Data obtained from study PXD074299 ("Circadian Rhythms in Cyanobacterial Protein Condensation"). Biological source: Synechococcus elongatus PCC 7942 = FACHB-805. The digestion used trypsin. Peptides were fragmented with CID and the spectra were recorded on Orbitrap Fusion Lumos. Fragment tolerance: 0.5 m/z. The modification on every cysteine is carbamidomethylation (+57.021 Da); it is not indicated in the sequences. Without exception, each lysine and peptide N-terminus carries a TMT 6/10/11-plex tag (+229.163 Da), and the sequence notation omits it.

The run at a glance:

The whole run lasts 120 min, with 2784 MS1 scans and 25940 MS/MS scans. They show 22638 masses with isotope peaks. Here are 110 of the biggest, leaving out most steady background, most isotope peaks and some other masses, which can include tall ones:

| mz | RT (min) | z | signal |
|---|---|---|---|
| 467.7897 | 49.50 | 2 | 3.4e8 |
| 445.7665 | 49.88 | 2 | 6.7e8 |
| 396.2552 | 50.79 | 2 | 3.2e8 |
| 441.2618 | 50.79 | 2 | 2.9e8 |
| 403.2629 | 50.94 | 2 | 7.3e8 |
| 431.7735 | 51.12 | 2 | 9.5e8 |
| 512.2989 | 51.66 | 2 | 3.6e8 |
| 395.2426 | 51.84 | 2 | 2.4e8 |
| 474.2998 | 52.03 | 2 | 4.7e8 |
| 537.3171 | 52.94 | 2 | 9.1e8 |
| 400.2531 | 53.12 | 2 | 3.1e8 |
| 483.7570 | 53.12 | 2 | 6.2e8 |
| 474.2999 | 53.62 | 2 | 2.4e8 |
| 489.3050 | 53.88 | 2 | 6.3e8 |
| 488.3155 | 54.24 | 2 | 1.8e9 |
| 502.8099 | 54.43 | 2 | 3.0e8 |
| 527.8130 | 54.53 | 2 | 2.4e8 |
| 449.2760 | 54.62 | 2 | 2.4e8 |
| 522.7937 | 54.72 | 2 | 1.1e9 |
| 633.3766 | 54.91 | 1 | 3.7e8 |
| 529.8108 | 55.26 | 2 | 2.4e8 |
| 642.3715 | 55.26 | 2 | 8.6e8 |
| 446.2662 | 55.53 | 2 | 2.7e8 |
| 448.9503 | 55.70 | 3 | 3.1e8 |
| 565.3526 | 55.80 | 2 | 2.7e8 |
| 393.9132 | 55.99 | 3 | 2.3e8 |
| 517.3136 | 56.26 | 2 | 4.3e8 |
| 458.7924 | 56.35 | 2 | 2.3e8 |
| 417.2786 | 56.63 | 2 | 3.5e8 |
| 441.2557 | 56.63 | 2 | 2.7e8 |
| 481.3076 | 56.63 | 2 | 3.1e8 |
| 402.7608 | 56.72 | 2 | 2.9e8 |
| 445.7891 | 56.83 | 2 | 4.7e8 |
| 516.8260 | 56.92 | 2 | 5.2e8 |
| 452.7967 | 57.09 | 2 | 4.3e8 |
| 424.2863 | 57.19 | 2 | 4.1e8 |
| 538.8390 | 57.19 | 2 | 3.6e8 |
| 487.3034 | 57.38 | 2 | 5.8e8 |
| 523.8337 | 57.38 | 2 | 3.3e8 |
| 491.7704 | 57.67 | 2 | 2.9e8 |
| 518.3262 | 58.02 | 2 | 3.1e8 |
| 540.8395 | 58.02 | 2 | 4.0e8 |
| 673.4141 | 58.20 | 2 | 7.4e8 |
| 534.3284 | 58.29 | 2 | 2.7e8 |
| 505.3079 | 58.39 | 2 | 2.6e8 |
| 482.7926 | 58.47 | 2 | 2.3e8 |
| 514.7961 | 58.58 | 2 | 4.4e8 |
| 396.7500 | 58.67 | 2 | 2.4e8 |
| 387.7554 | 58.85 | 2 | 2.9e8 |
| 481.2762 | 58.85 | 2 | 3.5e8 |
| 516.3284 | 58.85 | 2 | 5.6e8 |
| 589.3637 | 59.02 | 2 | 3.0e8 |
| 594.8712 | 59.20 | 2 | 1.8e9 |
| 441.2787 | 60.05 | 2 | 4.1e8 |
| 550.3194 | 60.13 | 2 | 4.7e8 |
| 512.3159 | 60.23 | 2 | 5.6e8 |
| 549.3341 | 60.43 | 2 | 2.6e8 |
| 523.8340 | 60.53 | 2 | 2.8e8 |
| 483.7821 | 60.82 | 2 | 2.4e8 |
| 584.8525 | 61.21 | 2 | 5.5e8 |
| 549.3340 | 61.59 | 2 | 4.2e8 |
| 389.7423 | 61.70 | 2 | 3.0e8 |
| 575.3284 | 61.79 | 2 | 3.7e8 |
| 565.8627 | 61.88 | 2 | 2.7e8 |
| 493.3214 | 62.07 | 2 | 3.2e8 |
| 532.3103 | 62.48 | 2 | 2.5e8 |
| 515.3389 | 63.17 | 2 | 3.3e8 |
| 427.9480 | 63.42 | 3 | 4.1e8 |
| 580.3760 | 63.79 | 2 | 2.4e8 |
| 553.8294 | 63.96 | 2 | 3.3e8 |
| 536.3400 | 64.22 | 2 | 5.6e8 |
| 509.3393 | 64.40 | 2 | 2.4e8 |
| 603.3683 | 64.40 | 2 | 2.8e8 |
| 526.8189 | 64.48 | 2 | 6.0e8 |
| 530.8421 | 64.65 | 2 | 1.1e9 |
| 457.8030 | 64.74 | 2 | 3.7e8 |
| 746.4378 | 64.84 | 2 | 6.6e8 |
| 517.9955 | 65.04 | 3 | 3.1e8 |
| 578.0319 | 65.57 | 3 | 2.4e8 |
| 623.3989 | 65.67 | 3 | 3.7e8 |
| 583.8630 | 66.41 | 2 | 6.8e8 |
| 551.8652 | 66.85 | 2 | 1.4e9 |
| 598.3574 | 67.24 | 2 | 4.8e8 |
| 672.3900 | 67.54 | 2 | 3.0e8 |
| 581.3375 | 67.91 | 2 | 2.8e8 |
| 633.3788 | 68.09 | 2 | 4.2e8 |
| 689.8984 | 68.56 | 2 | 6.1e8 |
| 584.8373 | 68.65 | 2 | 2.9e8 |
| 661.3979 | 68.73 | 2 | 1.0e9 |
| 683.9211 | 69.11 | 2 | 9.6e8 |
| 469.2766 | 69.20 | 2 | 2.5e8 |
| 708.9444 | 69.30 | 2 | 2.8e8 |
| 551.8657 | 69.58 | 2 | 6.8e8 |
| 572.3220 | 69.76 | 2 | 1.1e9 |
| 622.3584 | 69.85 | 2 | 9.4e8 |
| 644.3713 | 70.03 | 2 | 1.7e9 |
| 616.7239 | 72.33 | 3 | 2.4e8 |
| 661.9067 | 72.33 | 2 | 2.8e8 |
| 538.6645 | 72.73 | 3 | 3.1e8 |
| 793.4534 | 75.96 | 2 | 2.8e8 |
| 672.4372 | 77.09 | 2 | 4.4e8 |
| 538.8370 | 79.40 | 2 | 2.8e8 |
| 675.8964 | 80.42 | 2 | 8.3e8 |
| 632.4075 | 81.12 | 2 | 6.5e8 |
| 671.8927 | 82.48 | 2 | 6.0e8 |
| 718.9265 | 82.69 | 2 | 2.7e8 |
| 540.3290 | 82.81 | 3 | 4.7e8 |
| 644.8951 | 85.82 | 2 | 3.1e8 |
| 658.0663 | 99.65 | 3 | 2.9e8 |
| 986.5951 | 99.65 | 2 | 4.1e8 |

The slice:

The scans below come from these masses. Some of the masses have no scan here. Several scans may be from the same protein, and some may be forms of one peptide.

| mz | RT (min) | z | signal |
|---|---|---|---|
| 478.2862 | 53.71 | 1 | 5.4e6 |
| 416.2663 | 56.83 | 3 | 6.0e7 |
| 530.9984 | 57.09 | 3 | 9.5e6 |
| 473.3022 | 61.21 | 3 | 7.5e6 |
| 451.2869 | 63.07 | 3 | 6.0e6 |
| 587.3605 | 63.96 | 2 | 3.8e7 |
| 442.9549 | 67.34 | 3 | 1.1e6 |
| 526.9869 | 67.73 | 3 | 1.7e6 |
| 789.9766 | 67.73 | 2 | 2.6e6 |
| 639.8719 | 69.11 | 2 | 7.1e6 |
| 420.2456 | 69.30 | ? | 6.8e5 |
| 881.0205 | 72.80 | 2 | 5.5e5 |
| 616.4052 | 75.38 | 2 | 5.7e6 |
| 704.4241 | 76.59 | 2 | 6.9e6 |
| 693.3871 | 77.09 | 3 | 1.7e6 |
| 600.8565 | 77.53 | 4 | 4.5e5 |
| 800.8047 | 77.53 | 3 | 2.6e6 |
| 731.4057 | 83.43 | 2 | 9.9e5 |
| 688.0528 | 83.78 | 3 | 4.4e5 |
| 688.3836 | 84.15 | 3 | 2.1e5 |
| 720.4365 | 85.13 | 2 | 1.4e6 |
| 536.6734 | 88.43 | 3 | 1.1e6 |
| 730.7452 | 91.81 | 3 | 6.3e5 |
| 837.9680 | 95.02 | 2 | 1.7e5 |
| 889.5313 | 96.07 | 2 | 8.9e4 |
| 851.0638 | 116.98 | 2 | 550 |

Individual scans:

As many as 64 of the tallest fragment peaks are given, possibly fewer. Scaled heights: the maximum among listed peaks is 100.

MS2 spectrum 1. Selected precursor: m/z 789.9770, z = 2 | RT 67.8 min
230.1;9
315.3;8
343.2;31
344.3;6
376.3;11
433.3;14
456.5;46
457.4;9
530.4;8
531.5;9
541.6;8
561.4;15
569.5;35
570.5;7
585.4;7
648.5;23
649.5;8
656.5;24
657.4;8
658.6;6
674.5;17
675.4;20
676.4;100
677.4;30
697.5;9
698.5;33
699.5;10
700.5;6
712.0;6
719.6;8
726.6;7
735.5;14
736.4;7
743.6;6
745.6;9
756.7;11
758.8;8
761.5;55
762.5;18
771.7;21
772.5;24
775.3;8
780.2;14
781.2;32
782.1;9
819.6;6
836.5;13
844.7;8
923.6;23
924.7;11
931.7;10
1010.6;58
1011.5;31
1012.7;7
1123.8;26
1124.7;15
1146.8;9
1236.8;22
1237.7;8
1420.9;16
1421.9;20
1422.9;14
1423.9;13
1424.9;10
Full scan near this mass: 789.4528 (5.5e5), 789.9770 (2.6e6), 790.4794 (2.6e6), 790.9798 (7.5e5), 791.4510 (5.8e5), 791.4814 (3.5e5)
What each peak is:
mz,ion
376.3,y1
433.3,y2
561.4,y4
648.5,y5
735.5,y6
836.5,y7
923.6,y8
1010.6,y9
1123.8,y10
1236.8,y11
343.2,b1
456.5,b2
569.5,b3
656.5,b4
743.6,b5
844.7,b6
931.7,b7
1146.8,b10
819.6,y7-NH3
726.6,b5-NH3
315.3,a1
541.6,a3
781.2,parent-H2O(2+)
457.4,b2 13C
570.5,b3 13C
649.5,y5 13C
657.4,b4 13C
736.4,y6 13C
924.7,y8 13C
1011.5,y9 13C
1124.7,y10 13C
1237.7,y11 13C
Peptide matches:
  LLISSTSSGAGK, probability 99%

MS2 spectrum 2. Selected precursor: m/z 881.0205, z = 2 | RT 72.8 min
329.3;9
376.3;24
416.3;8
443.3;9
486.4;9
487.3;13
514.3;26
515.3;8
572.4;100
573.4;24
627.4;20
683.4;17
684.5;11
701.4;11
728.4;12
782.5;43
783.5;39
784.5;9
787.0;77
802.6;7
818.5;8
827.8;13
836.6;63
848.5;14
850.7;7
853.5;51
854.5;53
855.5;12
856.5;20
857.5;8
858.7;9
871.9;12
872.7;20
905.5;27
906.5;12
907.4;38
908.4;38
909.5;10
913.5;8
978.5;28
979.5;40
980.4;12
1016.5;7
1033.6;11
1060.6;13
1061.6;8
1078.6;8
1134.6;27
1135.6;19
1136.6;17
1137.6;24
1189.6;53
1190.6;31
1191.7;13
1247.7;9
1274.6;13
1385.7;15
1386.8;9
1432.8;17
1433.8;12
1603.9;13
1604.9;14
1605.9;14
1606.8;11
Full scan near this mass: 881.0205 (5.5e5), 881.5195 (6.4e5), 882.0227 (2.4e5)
What each peak is:
mz,ion
376.3,y1
572.4,y3
701.4,y4
848.5,y5
905.5,y6
1033.6,y7
1134.6,y8
1247.7,y9
1432.8,y12
329.3,b1
443.3,b3
514.3,b4
627.4,b5
728.4,b6
856.5,b7
913.5,b8
1060.6,b9
1189.6,b10
1385.7,b12
683.4,y4-H2O
1016.5,y7-NH3
486.4,a4
871.9,parent-H2O(2+)
515.3,b4 13C
573.4,y3 13C
857.5,b7 13C
906.5,y6 13C
1061.6,b9 13C
1135.6,y8 13C
1190.6,b10 13C
1386.8,b12 13C
1433.8,y12 13C
Peptide matches:
  VGGAITQGFEPVK, probability 99%

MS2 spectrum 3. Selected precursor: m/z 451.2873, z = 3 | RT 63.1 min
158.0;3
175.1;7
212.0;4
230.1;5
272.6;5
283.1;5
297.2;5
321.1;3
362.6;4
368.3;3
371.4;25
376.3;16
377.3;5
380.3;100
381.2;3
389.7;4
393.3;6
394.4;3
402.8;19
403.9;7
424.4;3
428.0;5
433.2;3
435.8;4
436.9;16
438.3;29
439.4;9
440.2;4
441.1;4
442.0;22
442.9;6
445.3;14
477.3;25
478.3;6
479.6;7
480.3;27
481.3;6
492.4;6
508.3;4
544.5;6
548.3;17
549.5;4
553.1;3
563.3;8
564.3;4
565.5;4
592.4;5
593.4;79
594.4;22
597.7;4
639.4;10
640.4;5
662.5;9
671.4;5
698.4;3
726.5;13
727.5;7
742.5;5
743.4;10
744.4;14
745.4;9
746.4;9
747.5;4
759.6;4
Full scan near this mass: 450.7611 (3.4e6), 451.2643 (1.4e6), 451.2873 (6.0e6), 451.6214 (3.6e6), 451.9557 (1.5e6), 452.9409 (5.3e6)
What each peak is:
mz,ion
376.3,y1
477.3,y2
548.3,y3
662.5,y4
380.3,y5(2+)
436.9,y6(2+)
480.3,b2
593.4,b3
402.8,b5(2+)
438.3,b6(2+)
371.4,y5-H2O(2+)
565.5,a3
445.3,parent-H2O(3+)
377.3,y1 13C
478.3,y2 13C
481.3,b2 13C
549.5,y3 13C
594.4,b3 13C
Peptide matches:
  IHLPNATK, probability 99%

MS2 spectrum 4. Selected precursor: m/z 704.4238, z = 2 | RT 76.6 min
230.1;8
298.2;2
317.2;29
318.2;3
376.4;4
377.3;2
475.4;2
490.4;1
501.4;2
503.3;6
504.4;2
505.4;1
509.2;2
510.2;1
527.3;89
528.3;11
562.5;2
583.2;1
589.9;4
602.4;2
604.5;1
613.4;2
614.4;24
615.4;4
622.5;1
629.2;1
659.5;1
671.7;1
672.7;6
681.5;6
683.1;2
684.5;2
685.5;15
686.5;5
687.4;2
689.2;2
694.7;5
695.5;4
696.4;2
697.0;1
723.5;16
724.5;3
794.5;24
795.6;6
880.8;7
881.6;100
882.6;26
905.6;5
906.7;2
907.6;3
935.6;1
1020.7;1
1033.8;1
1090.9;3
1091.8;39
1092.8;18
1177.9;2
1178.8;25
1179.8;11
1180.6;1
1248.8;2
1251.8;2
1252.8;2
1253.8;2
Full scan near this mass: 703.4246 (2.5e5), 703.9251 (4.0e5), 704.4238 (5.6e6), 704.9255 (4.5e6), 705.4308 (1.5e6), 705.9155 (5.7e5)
What each peak is:
mz,ion
230.1,y2
527.3,y5
723.5,y7
794.5,y8
907.6,y9
614.4,b4
685.5,b5
881.6,b7
1178.8,b10
509.2,y5-H2O
317.2,y3 or b1
1091.8,y11 or b9
528.3,y5 13C
615.4,b4 13C
686.5,b5 13C
724.5,y7 13C
795.6,y8 13C
882.6,b7 13C
1179.8,b10 13C
Peptide matches:
  SALIAPVPISPN, probability 99%

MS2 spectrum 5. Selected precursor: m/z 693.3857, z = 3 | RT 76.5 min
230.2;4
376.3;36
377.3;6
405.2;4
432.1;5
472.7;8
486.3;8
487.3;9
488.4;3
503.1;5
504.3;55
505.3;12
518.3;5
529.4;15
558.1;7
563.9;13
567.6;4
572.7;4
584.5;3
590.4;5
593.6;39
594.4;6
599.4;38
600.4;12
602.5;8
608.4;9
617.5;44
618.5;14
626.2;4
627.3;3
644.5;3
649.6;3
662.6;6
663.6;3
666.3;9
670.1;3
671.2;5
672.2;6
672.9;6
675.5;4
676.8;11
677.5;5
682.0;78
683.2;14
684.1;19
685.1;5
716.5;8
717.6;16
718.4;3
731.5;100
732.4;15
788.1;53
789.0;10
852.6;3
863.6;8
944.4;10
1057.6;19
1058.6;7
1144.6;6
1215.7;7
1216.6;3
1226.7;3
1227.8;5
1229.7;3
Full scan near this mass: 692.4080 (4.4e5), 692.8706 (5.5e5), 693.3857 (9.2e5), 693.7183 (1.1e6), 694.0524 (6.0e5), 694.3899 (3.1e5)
What each peak is:
mz,ion
376.3,y1
504.3,y2
617.5,y3
716.5,y4
863.6,y5
590.4,b3
944.4,b6
1057.6,b7
529.4,b7(2+)
1144.6,b8
1215.7,b9
608.4,b9(2+)
682.0,b10(2+)
731.5,b11(2+)
788.1,b12(2+)
486.3,y2-H2O
487.3,y2-NH3
563.9,b8-H2O(2+)
672.9,b10-H2O(2+)
599.4,y3-H2O or b9-H2O(2+)
377.3,y1 13C
488.4,y2-NH3 13C
505.3,y2 13C
618.5,y3 13C
1058.6,b7 13C
1216.6,b9 13C
Peptide matches:
  VCTPQEISAM(ox)VLQK, probability 99%

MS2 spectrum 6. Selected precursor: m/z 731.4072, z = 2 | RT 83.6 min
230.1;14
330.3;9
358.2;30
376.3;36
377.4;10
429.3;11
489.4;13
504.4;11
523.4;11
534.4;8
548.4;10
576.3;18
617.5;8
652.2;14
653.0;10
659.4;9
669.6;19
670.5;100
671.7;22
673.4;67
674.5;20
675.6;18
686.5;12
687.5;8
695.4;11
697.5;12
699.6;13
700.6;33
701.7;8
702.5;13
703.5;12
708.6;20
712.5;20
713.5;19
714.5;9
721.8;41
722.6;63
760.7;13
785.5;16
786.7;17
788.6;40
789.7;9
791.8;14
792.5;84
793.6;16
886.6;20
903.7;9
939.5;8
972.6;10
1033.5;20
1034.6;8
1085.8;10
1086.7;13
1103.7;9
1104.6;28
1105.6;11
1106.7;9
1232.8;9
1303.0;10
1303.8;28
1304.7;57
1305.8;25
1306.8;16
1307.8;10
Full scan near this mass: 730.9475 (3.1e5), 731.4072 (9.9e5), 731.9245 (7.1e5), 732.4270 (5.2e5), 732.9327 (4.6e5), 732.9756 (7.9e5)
What each peak is:
mz,ion
376.3,y1
523.4,y2
670.5,y3
785.5,y4
886.6,y5
1033.5,y6
1104.6,y7
358.2,b1
429.3,b2
576.3,b3
792.5,b5
939.5,b6
659.4,b4-H2O
330.3,a1
548.4,a3
1086.7,b7 or y7-H2O
722.6,parent-H2O(2+)
377.4,y1 13C
793.6,b5 13C
1034.6,y6 13C
1105.6,y7 13C
Peptide matches:
  QAFTDFFK, probability 99%

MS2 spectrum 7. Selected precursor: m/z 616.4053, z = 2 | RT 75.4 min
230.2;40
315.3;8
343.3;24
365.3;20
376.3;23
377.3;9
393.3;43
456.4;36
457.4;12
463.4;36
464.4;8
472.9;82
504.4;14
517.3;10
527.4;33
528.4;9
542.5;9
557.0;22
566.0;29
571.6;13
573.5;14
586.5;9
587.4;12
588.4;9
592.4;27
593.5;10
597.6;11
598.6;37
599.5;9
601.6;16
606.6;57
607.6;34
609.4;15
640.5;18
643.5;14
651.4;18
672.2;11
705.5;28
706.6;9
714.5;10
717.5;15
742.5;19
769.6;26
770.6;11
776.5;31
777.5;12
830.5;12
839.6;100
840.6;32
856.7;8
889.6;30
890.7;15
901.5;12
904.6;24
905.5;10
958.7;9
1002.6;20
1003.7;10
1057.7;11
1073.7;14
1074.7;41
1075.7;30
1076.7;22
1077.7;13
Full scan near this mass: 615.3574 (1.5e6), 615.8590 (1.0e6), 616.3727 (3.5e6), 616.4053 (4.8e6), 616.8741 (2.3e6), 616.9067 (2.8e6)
What each peak is:
mz,ion
376.3,y1
463.4,y2
592.4,y3
705.5,y4
776.5,y5
889.6,y6
343.3,b1
456.4,b2
527.4,b3
640.5,b4
769.6,b5
856.7,b6
315.3,a1
457.4,b2 13C
464.4,y2 13C
528.4,b3 13C
593.5,y3 13C
706.6,y4 13C
770.6,b5 13C
777.5,y5 13C
890.7,y6 13C
Peptide matches:
  LLALESK, probability 99%

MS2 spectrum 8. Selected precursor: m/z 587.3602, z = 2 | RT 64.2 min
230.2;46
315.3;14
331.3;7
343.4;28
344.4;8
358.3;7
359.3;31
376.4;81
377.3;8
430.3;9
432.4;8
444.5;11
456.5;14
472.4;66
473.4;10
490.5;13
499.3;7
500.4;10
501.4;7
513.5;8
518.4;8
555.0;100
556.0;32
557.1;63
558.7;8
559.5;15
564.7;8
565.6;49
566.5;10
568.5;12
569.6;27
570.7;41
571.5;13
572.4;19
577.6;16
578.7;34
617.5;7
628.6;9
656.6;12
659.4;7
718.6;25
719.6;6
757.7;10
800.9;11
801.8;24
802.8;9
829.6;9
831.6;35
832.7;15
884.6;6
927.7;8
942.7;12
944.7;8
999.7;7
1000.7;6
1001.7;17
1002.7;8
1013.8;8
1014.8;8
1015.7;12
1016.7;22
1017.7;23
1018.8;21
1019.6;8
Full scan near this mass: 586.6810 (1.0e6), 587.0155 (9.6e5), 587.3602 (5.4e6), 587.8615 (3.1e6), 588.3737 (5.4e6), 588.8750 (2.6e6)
What each peak is:
mz,ion
518.4,y5
617.5,y6
718.6,y7
831.6,y8
343.4,b1
456.5,b2
656.6,b4
757.7,b5
942.7,b7
999.7,b8
500.4,y5-H2O
315.3,a1
578.7,parent-H2O(2+)
719.6,y7 13C
832.7,y8 13C
Peptide matches:
  LITVTGQGR, probability 99%

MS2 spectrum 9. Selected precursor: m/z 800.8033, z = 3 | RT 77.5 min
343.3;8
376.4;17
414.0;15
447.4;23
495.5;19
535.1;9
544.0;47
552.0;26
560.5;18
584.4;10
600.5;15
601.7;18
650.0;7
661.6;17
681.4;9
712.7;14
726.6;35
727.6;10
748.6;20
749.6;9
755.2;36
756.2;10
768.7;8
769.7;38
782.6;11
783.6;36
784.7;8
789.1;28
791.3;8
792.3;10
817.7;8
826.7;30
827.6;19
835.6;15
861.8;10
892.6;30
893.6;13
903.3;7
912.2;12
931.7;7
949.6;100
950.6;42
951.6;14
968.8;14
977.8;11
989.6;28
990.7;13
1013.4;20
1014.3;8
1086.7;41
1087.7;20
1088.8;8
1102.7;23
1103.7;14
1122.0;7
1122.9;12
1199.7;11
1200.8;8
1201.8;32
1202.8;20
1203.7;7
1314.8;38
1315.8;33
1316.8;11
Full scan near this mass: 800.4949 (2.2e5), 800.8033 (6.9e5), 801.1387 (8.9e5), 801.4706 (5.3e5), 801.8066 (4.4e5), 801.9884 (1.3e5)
What each peak is:
mz,ion
376.4,y1
447.4,y2
560.5,y3
661.6,y4
748.6,y5
835.6,y6
892.6,y7
949.6,y8
1086.7,y9
544.0,y9(2+)
1199.7,y10
600.5,y10(2+)
650.0,y11(2+)
343.3,b1
584.4,b4
989.6,b8
1102.7,b9
1201.8,b10
601.7,b10(2+)
1314.8,b11
726.6,b12(2+)
755.2,b13(2+)
783.6,b14(2+)
977.8,b18(2+)
1013.4,b19(2+)
931.7,y8-H2O
861.8,b16-H2O(2+)
912.2,b17-H2O(2+)
968.8,b18-H2O(2+)
749.6,y5 13C
893.6,y7 13C
950.6,y8 13C
990.7,b8 13C
1087.7,y9 13C
1103.7,b9 13C
1200.8,y10 13C
1202.8,b10 13C
1315.8,b11 13C
Peptide matches:
  LGLAGQGYLVLHGGSSTLAK, probability 99%

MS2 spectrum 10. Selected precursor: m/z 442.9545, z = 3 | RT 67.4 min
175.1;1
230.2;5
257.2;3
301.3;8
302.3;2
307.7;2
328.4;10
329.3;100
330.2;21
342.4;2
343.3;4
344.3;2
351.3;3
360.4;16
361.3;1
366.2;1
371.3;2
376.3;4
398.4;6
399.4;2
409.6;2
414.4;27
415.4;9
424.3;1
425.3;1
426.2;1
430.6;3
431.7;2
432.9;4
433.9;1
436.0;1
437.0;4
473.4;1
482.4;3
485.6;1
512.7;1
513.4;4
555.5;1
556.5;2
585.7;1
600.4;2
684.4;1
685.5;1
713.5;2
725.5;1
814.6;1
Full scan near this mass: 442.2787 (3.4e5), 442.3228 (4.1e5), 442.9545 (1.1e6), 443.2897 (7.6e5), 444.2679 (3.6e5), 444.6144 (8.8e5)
What each peak is:
mz,ion
376.3,y1
513.4,y2
257.2,y2(2+)
307.7,y3(2+)
437.0,parent-H2O(3+)
Peptide matches:
  SLLGLTHK, probability 90%

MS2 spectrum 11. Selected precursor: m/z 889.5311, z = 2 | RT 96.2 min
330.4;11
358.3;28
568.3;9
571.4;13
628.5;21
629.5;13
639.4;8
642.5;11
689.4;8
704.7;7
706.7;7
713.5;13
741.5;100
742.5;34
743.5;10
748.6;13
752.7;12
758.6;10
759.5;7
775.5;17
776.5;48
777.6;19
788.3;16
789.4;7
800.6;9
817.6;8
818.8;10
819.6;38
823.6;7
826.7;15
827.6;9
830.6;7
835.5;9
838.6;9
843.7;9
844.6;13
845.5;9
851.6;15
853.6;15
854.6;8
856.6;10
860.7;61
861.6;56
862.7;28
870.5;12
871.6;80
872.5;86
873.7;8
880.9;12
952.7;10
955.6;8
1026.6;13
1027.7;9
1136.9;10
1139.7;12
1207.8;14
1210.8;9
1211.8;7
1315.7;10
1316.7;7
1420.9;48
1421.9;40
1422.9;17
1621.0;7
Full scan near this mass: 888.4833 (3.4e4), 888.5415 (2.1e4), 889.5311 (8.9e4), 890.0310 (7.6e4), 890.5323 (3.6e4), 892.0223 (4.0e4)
What each peak is:
mz,ion
571.4,y4
642.5,y5
713.5,y6
826.7,y7
955.6,y8
1026.6,y9
1139.7,y10
1210.8,y11
1420.9,y13
358.3,b1
568.3,b3
639.4,b4
752.7,b5
823.6,b6
952.7,b7
1136.9,b9
1207.8,b10
330.4,a1
880.9,parent-H2O(2+)
827.6,y7 13C
1027.7,y9 13C
1211.8,y11 13C
1421.9,y13 13C
Peptide matches:
  QPLAIAELAAPLWR, probability 99%

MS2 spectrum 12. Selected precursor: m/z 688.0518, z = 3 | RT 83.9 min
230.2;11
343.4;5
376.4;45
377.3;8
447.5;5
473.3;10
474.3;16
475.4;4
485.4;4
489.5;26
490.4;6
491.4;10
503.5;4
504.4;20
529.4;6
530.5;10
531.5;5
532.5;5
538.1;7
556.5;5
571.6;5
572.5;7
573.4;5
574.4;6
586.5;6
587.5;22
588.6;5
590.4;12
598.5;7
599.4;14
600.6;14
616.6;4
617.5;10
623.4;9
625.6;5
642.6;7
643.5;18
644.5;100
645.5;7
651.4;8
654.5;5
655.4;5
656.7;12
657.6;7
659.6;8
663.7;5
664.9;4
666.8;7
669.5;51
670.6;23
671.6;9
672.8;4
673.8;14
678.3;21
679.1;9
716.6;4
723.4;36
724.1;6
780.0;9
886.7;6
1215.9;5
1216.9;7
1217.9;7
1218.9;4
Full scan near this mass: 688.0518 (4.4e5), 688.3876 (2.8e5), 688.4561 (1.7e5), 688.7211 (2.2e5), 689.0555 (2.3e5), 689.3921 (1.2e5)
Compared with scan 5, this peptide measures about 16.00 Da lighter. Shared peaks include scan 5's b3, b7(2+), y1, y2, y3 and y4. Shifted by that mass, divided by the ion's charge: scan 5's b10(2+) to 673.8, b11(2+) to 723.4, b12(2+) to 780.0.
What each peak is:
mz,ion
376.4,y1
504.4,y2
617.5,y3
716.6,y4
503.5,y7(2+)
489.5,b2
590.4,b3
529.4,b7(2+)
673.8,b10(2+)
723.4,b11(2+)
780.0,b12(2+)
600.6,y3-NH3
669.5,b4-H2O
599.4,b9-H2O(2+) or y3-H2O
377.3,y1 13C
490.4,b2 13C
670.6,b4-H2O 13C
Peptide matches:
  VCTPQEISAMVLQK, probability 99%

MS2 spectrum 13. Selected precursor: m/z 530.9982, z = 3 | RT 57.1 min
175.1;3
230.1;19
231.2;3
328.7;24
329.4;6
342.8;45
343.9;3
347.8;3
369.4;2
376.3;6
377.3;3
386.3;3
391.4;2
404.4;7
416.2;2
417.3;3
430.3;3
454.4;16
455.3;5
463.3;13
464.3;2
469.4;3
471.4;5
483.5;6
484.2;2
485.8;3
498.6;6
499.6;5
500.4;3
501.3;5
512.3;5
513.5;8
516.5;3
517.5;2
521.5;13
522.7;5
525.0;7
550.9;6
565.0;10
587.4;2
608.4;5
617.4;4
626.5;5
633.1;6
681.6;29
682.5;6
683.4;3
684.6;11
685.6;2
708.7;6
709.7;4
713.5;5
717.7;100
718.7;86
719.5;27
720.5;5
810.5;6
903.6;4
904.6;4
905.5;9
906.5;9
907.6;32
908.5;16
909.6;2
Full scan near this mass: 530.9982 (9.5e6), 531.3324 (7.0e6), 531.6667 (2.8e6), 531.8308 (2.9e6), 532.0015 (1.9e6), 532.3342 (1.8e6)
What each peak is:
mz,ion
376.3,y1
463.3,y2
626.5,y3
713.5,y4
810.5,y5
907.6,y6
454.4,y6(2+)
633.1,y7(2+)
684.6,b2
342.8,b2(2+)
483.5,b5(2+)
565.0,b6(2+)
464.3,y2 13C
685.6,b2 13C
908.5,y6 13C
Peptide matches:
  PKPPSYSK, probability 99%

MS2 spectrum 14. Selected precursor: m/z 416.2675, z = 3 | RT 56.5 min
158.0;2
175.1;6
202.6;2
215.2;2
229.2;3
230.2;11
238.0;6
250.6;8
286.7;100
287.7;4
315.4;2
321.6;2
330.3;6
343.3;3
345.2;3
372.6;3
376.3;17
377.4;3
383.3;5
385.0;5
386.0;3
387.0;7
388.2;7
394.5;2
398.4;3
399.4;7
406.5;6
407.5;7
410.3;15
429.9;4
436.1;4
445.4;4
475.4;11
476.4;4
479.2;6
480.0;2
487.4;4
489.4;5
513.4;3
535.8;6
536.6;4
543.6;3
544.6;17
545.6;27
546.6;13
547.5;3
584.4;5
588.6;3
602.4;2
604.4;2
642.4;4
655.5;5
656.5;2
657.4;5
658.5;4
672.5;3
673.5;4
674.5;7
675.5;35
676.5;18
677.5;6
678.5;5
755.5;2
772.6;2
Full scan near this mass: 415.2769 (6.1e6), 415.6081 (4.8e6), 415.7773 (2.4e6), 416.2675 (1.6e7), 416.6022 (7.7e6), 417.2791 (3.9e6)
What each peak is:
mz,ion
376.3,y1
475.4,y2
588.6,y3
675.5,y4
286.7,b3(2+)
410.3,parent-H2O(3+)
377.4,y1 13C
476.4,y2 13C
676.5,y4 13C
Peptide matches:
  RADSLVK, probability 99%

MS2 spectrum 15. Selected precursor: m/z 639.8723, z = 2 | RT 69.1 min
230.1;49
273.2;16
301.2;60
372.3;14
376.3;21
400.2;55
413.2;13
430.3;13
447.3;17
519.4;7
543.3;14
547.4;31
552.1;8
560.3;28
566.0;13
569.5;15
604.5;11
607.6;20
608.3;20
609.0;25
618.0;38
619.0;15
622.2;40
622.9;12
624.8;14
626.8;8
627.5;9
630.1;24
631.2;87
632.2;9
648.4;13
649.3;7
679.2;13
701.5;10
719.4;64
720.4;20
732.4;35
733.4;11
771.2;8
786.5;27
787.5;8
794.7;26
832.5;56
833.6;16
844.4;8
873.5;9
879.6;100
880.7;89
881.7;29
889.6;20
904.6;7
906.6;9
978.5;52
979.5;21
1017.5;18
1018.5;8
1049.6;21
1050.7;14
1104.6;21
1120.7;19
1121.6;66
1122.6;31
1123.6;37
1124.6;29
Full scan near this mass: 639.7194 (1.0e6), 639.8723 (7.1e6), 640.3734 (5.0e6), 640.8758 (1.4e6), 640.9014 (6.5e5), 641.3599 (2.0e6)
What each peak is:
mz,ion
447.3,y4
560.3,y5
732.4,y7
879.6,y8
978.5,y9
301.2,b1
400.2,b2
547.4,b3
648.4,b4
719.4,b5
832.5,b6
889.6,b7
1017.5,b8
1104.6,b9
543.3,y5-NH3
701.5,b5-H2O
273.2,a1
372.3,a2
519.4,a3
631.2,parent-H2O(2+)
649.3,b4 13C
720.4,b5 13C
733.4,y7 13C
833.6,b6 13C
979.5,y9 13C
1018.5,b8 13C
Peptide matches:
  AVFTALGQSR, probability 99%

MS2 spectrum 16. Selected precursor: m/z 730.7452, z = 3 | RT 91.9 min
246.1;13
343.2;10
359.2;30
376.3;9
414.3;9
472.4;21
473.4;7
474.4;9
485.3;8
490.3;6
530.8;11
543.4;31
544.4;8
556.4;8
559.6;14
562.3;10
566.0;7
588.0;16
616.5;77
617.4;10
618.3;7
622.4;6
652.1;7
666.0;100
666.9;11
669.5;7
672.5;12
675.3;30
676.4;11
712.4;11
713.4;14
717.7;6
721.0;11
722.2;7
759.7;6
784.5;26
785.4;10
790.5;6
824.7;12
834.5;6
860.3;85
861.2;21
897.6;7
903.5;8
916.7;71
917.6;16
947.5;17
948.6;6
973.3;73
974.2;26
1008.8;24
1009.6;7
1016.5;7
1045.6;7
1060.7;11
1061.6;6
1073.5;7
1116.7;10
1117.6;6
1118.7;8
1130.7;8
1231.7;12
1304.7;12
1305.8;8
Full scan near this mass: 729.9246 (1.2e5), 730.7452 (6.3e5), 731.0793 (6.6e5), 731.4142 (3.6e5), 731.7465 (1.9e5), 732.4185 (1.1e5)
What each peak is:
mz,ion
246.1,y2
359.2,y3
472.4,y4
543.4,y5
672.5,y6
1016.5,y10
1073.5,y11
1130.7,y12
566.0,y12(2+)
622.4,y13(2+)
490.3,b2
834.5,b6
947.5,b7
474.4,b7(2+)
1060.7,b8
559.6,b9(2+)
588.0,b10(2+)
1231.7,b11
616.5,b11(2+)
666.0,b12(2+)
824.7,b15(2+)
916.7,b17(2+)
973.3,b18(2+)
1008.8,b19(2+)
712.4,y7-NH3
860.3,b16(2+) or y8
473.4,y4 13C
544.4,y5 13C
948.6,b7 13C
1061.6,b8 13C
Peptide matches:
  M(ox)ISSLGIIGGGVMGEALLAR, probability 99%

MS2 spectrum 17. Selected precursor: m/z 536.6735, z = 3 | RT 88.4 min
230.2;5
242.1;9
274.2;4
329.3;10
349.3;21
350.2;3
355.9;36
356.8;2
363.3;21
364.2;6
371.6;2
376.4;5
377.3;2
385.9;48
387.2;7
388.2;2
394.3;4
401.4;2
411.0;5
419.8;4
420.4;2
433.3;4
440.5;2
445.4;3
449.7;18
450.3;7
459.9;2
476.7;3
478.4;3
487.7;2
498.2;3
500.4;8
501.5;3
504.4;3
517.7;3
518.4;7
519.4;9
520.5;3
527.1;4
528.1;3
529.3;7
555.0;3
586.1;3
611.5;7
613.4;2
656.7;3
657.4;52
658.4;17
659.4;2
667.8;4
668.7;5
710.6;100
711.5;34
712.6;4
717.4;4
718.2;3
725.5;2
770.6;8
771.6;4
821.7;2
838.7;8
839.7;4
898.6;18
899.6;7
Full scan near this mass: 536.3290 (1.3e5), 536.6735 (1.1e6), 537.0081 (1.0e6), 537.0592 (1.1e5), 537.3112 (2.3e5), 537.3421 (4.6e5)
What each peak is:
mz,ion
274.2,y2
500.4,y4
613.4,y5
710.6,y6
355.9,y6(2+)
838.7,y7
529.3,b3
657.4,b4
329.3,b4(2+)
770.6,b5
385.9,b5(2+)
898.6,b6
449.7,b6(2+)
611.5,b9(2+)
658.4,b4 13C
711.5,y6 13C
771.6,b5 13C
839.7,y7 13C
899.6,b6 13C
Peptide matches:
  GLEQLQPLLLVR, probability 99%

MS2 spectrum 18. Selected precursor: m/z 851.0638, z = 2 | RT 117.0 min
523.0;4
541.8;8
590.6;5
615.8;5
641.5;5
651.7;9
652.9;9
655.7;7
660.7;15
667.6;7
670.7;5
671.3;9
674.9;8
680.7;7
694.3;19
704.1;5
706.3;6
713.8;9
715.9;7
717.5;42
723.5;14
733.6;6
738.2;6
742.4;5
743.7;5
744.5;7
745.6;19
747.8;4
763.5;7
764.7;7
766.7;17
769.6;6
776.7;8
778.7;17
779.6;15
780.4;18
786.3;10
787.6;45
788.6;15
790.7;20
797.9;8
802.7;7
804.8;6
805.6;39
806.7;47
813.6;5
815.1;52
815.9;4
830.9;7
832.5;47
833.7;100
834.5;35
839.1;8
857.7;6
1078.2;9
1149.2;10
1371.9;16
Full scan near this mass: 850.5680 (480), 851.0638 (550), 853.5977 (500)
What each peak is: none
Peptide matches: not identified

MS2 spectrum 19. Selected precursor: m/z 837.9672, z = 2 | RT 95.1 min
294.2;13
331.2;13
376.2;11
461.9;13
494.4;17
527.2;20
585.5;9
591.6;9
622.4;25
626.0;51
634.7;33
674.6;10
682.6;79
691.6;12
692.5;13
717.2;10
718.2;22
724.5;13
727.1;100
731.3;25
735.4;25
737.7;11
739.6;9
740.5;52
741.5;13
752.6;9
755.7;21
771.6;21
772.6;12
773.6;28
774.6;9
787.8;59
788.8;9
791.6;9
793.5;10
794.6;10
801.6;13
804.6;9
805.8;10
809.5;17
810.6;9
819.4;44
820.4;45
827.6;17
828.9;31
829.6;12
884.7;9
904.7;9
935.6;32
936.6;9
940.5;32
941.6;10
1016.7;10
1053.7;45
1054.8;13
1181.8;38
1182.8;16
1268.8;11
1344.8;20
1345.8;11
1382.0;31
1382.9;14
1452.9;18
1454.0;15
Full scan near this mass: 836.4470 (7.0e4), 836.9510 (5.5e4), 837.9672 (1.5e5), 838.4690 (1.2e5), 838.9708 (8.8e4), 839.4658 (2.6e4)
What each peak is:
mz,ion
294.2,y3
494.4,y5
622.4,y6
735.4,y7
935.6,y9
1344.8,y13
331.2,b1
740.5,b5
827.6,b6
940.5,b7
1053.7,b8
1181.8,b9
1268.8,b10
1382.0,b11
1452.9,b12
809.5,b6-H2O
828.9,parent-H2O(2+)
741.5,b5 13C
936.6,y9 13C
941.6,b7 13C
1054.8,b8 13C
1182.8,b9 13C
1345.8,y13 13C
1382.9,b11 13C
1454.0,b12 13C
Peptide matches:
  TPQALSLLQSLAGM(ox), probability 99%

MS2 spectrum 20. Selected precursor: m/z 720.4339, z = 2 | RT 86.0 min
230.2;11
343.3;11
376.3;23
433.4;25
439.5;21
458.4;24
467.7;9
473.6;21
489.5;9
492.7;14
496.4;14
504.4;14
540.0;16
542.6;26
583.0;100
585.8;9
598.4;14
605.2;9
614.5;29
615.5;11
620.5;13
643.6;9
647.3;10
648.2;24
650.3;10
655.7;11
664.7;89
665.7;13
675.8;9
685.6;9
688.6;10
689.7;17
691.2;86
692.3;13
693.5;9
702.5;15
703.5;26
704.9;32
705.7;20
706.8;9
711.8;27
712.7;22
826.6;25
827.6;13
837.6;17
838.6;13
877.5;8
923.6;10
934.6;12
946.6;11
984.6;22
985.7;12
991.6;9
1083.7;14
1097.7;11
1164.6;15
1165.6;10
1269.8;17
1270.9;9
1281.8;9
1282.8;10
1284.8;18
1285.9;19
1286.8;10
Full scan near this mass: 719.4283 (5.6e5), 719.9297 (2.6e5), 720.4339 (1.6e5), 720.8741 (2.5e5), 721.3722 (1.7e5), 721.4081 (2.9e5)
What each peak is:
mz,ion
376.3,y1
489.5,y2
620.5,b3
691.2,b4
934.6,b6-NH3
711.8,parent-H2O(2+)
692.3,b4 13C
Peptide matches:
  DFQAFILK, probability 75%

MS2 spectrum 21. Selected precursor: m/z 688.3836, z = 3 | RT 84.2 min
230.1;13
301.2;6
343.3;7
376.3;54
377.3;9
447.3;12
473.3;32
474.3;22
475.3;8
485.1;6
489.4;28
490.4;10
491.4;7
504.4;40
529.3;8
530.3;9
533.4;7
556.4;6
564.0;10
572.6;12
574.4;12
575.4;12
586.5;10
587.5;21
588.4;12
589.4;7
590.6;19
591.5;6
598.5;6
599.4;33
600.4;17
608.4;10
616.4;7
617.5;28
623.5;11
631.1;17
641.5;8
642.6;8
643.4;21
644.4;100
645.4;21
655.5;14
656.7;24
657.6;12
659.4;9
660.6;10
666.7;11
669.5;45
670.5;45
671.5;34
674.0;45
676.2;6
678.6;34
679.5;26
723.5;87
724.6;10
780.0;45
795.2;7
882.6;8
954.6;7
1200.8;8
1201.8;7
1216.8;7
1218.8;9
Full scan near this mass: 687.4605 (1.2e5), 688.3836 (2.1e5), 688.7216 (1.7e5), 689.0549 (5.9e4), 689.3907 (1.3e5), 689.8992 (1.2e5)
What each peak is:
mz,ion
376.3,y1
504.4,y2
617.5,y3
489.4,b2
529.3,b7(2+)
608.4,b9(2+)
674.0,b10(2+)
723.5,b11(2+)
780.0,b12(2+)
669.5,b4-H2O
564.0,b8-H2O(2+)
301.2,a1
659.4,a4
599.4,y3-H2O or b9-H2O(2+)
377.3,y1 13C
490.4,b2 13C
Peptide matches:
  VCTPQEISAMVLQK as its M+1 isotope, probability 50%

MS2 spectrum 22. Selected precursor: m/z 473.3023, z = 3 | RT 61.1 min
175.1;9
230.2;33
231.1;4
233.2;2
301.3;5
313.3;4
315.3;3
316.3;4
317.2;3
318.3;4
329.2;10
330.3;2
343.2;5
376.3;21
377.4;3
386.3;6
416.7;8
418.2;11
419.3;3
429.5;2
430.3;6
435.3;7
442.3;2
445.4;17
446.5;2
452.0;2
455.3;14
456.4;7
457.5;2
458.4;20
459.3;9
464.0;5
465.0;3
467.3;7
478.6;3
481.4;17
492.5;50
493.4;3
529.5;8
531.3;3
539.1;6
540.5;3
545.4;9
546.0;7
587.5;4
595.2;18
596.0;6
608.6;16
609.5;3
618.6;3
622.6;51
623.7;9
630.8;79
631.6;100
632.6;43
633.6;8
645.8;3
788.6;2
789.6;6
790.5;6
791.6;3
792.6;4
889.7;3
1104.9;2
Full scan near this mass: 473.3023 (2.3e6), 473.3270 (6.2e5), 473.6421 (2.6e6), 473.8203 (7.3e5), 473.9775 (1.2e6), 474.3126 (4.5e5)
What each peak is:
mz,ion
175.1,y1
435.3,y3
792.6,y4
889.7,y5
445.4,y5(2+)
545.4,y7(2+)
329.2,b1
430.3,b2
529.5,b3
492.5,b5(2+)
622.6,b7(2+)
418.2,y3-NH3
301.3,a1
419.3,y3-NH3 13C
Peptide matches:
  VTVPKPYR, probability 99%

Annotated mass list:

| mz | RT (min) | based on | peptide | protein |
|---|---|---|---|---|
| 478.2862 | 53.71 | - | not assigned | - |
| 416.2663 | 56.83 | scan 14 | RADSLVK | Outer membrane protein (Q31QL7) |
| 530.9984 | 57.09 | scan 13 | PKPPSYSK | dxs |
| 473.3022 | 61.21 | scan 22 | VTVPKPYR | Aminopeptidase N (Q31P53) |
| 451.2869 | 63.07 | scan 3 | IHLPNATK | Aminopeptidase N (Q31P53) |
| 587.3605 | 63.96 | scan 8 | LITVTGQGR | Outer membrane protein (Q31QL7) |
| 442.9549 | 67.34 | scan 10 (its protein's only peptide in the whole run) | SLLGLTHK | Methyltransferase domain-containing protein (Q31KH5) (rests on one peptide) |
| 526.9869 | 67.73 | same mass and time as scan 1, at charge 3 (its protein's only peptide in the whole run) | LLISSTSSGAGK | Dethiobiotin synthase (Q31LC7) (rests on one peptide) |
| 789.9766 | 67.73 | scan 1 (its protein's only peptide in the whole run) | LLISSTSSGAGK | Dethiobiotin synthase (Q31LC7) (rests on one peptide) |
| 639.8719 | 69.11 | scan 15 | AVFTALGQSR | Aminopeptidase N (Q31P53) |
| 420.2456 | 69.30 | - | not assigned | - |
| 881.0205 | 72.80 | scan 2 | VGGAITQGFEPVK | dxs |
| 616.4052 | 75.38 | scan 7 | LLALESK | Aminopeptidase N (Q31P53) |
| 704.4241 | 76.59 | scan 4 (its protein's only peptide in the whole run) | SALIAPVPISPN | DUF1400 domain-containing protein (Q31R96) (rests on one peptide) |
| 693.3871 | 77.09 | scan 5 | VCTPQEISAM(ox)VLQK | dnaK1 (or a close relative) |
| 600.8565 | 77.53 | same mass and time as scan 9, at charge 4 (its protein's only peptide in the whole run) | LGLAGQGYLVLHGGSSTLAK | Uncharacterized protein (Q31QF5) (rests on one peptide) |
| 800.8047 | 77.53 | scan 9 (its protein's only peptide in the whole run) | LGLAGQGYLVLHGGSSTLAK | Uncharacterized protein (Q31QF5) (rests on one peptide) |
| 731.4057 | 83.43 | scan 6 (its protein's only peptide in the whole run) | QAFTDFFK | DUF4062 domain-containing protein (Q31PW6) (rests on one peptide) |
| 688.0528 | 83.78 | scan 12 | VCTPQEISAMVLQK | dnaK1 (or a close relative) |
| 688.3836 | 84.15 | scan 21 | VCTPQEISAMVLQK as its M+1 isotope (only a guess) | dnaK1 (or a close relative), if the peptide is right |
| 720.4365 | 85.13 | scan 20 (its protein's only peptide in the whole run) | DFQAFILK (uncertain) | mscL, if the peptide is right (rests on one peptide) |
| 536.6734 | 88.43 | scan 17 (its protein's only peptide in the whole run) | GLEQLQPLLLVR | Type IV pilus assembly protein PilO (Q31KD8) (rests on one peptide) |
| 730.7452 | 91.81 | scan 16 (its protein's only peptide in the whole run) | M(ox)ISSLGIIGGGVMGEALLAR | proC (rests on one peptide) |
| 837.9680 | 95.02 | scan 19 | TPQALSLLQSLAGM(ox) | Aminopeptidase N (Q31P53) |
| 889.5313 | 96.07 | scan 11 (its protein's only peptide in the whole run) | QPLAIAELAAPLWR | Rad3-related DNA helicases-like (Q31QH8) (rests on one peptide) |
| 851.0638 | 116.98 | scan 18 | not assigned | - |

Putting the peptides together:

- Scans 2 and 13: 2 peptides of 1-deoxy-D-xylulose-5-phosphate synthase (dxs, Q8GAA0). These scans cover residues 215-227 and 316-323 of its 636 residues.
- Scans 3, 7, 15, 19 and 22: 5 peptides of Aminopeptidase N (Synpcc7942_1136, Q31P53). These scans cover residues 101-108, 173-180, 640-649, 797-810 and 858-864 of its 865 residues.
- Scans 8 and 14: 2 peptides of Outer membrane protein (Synpcc7942_0620, Q31QL7). These scans cover residues 34-42 and 73-79 of its 234 residues.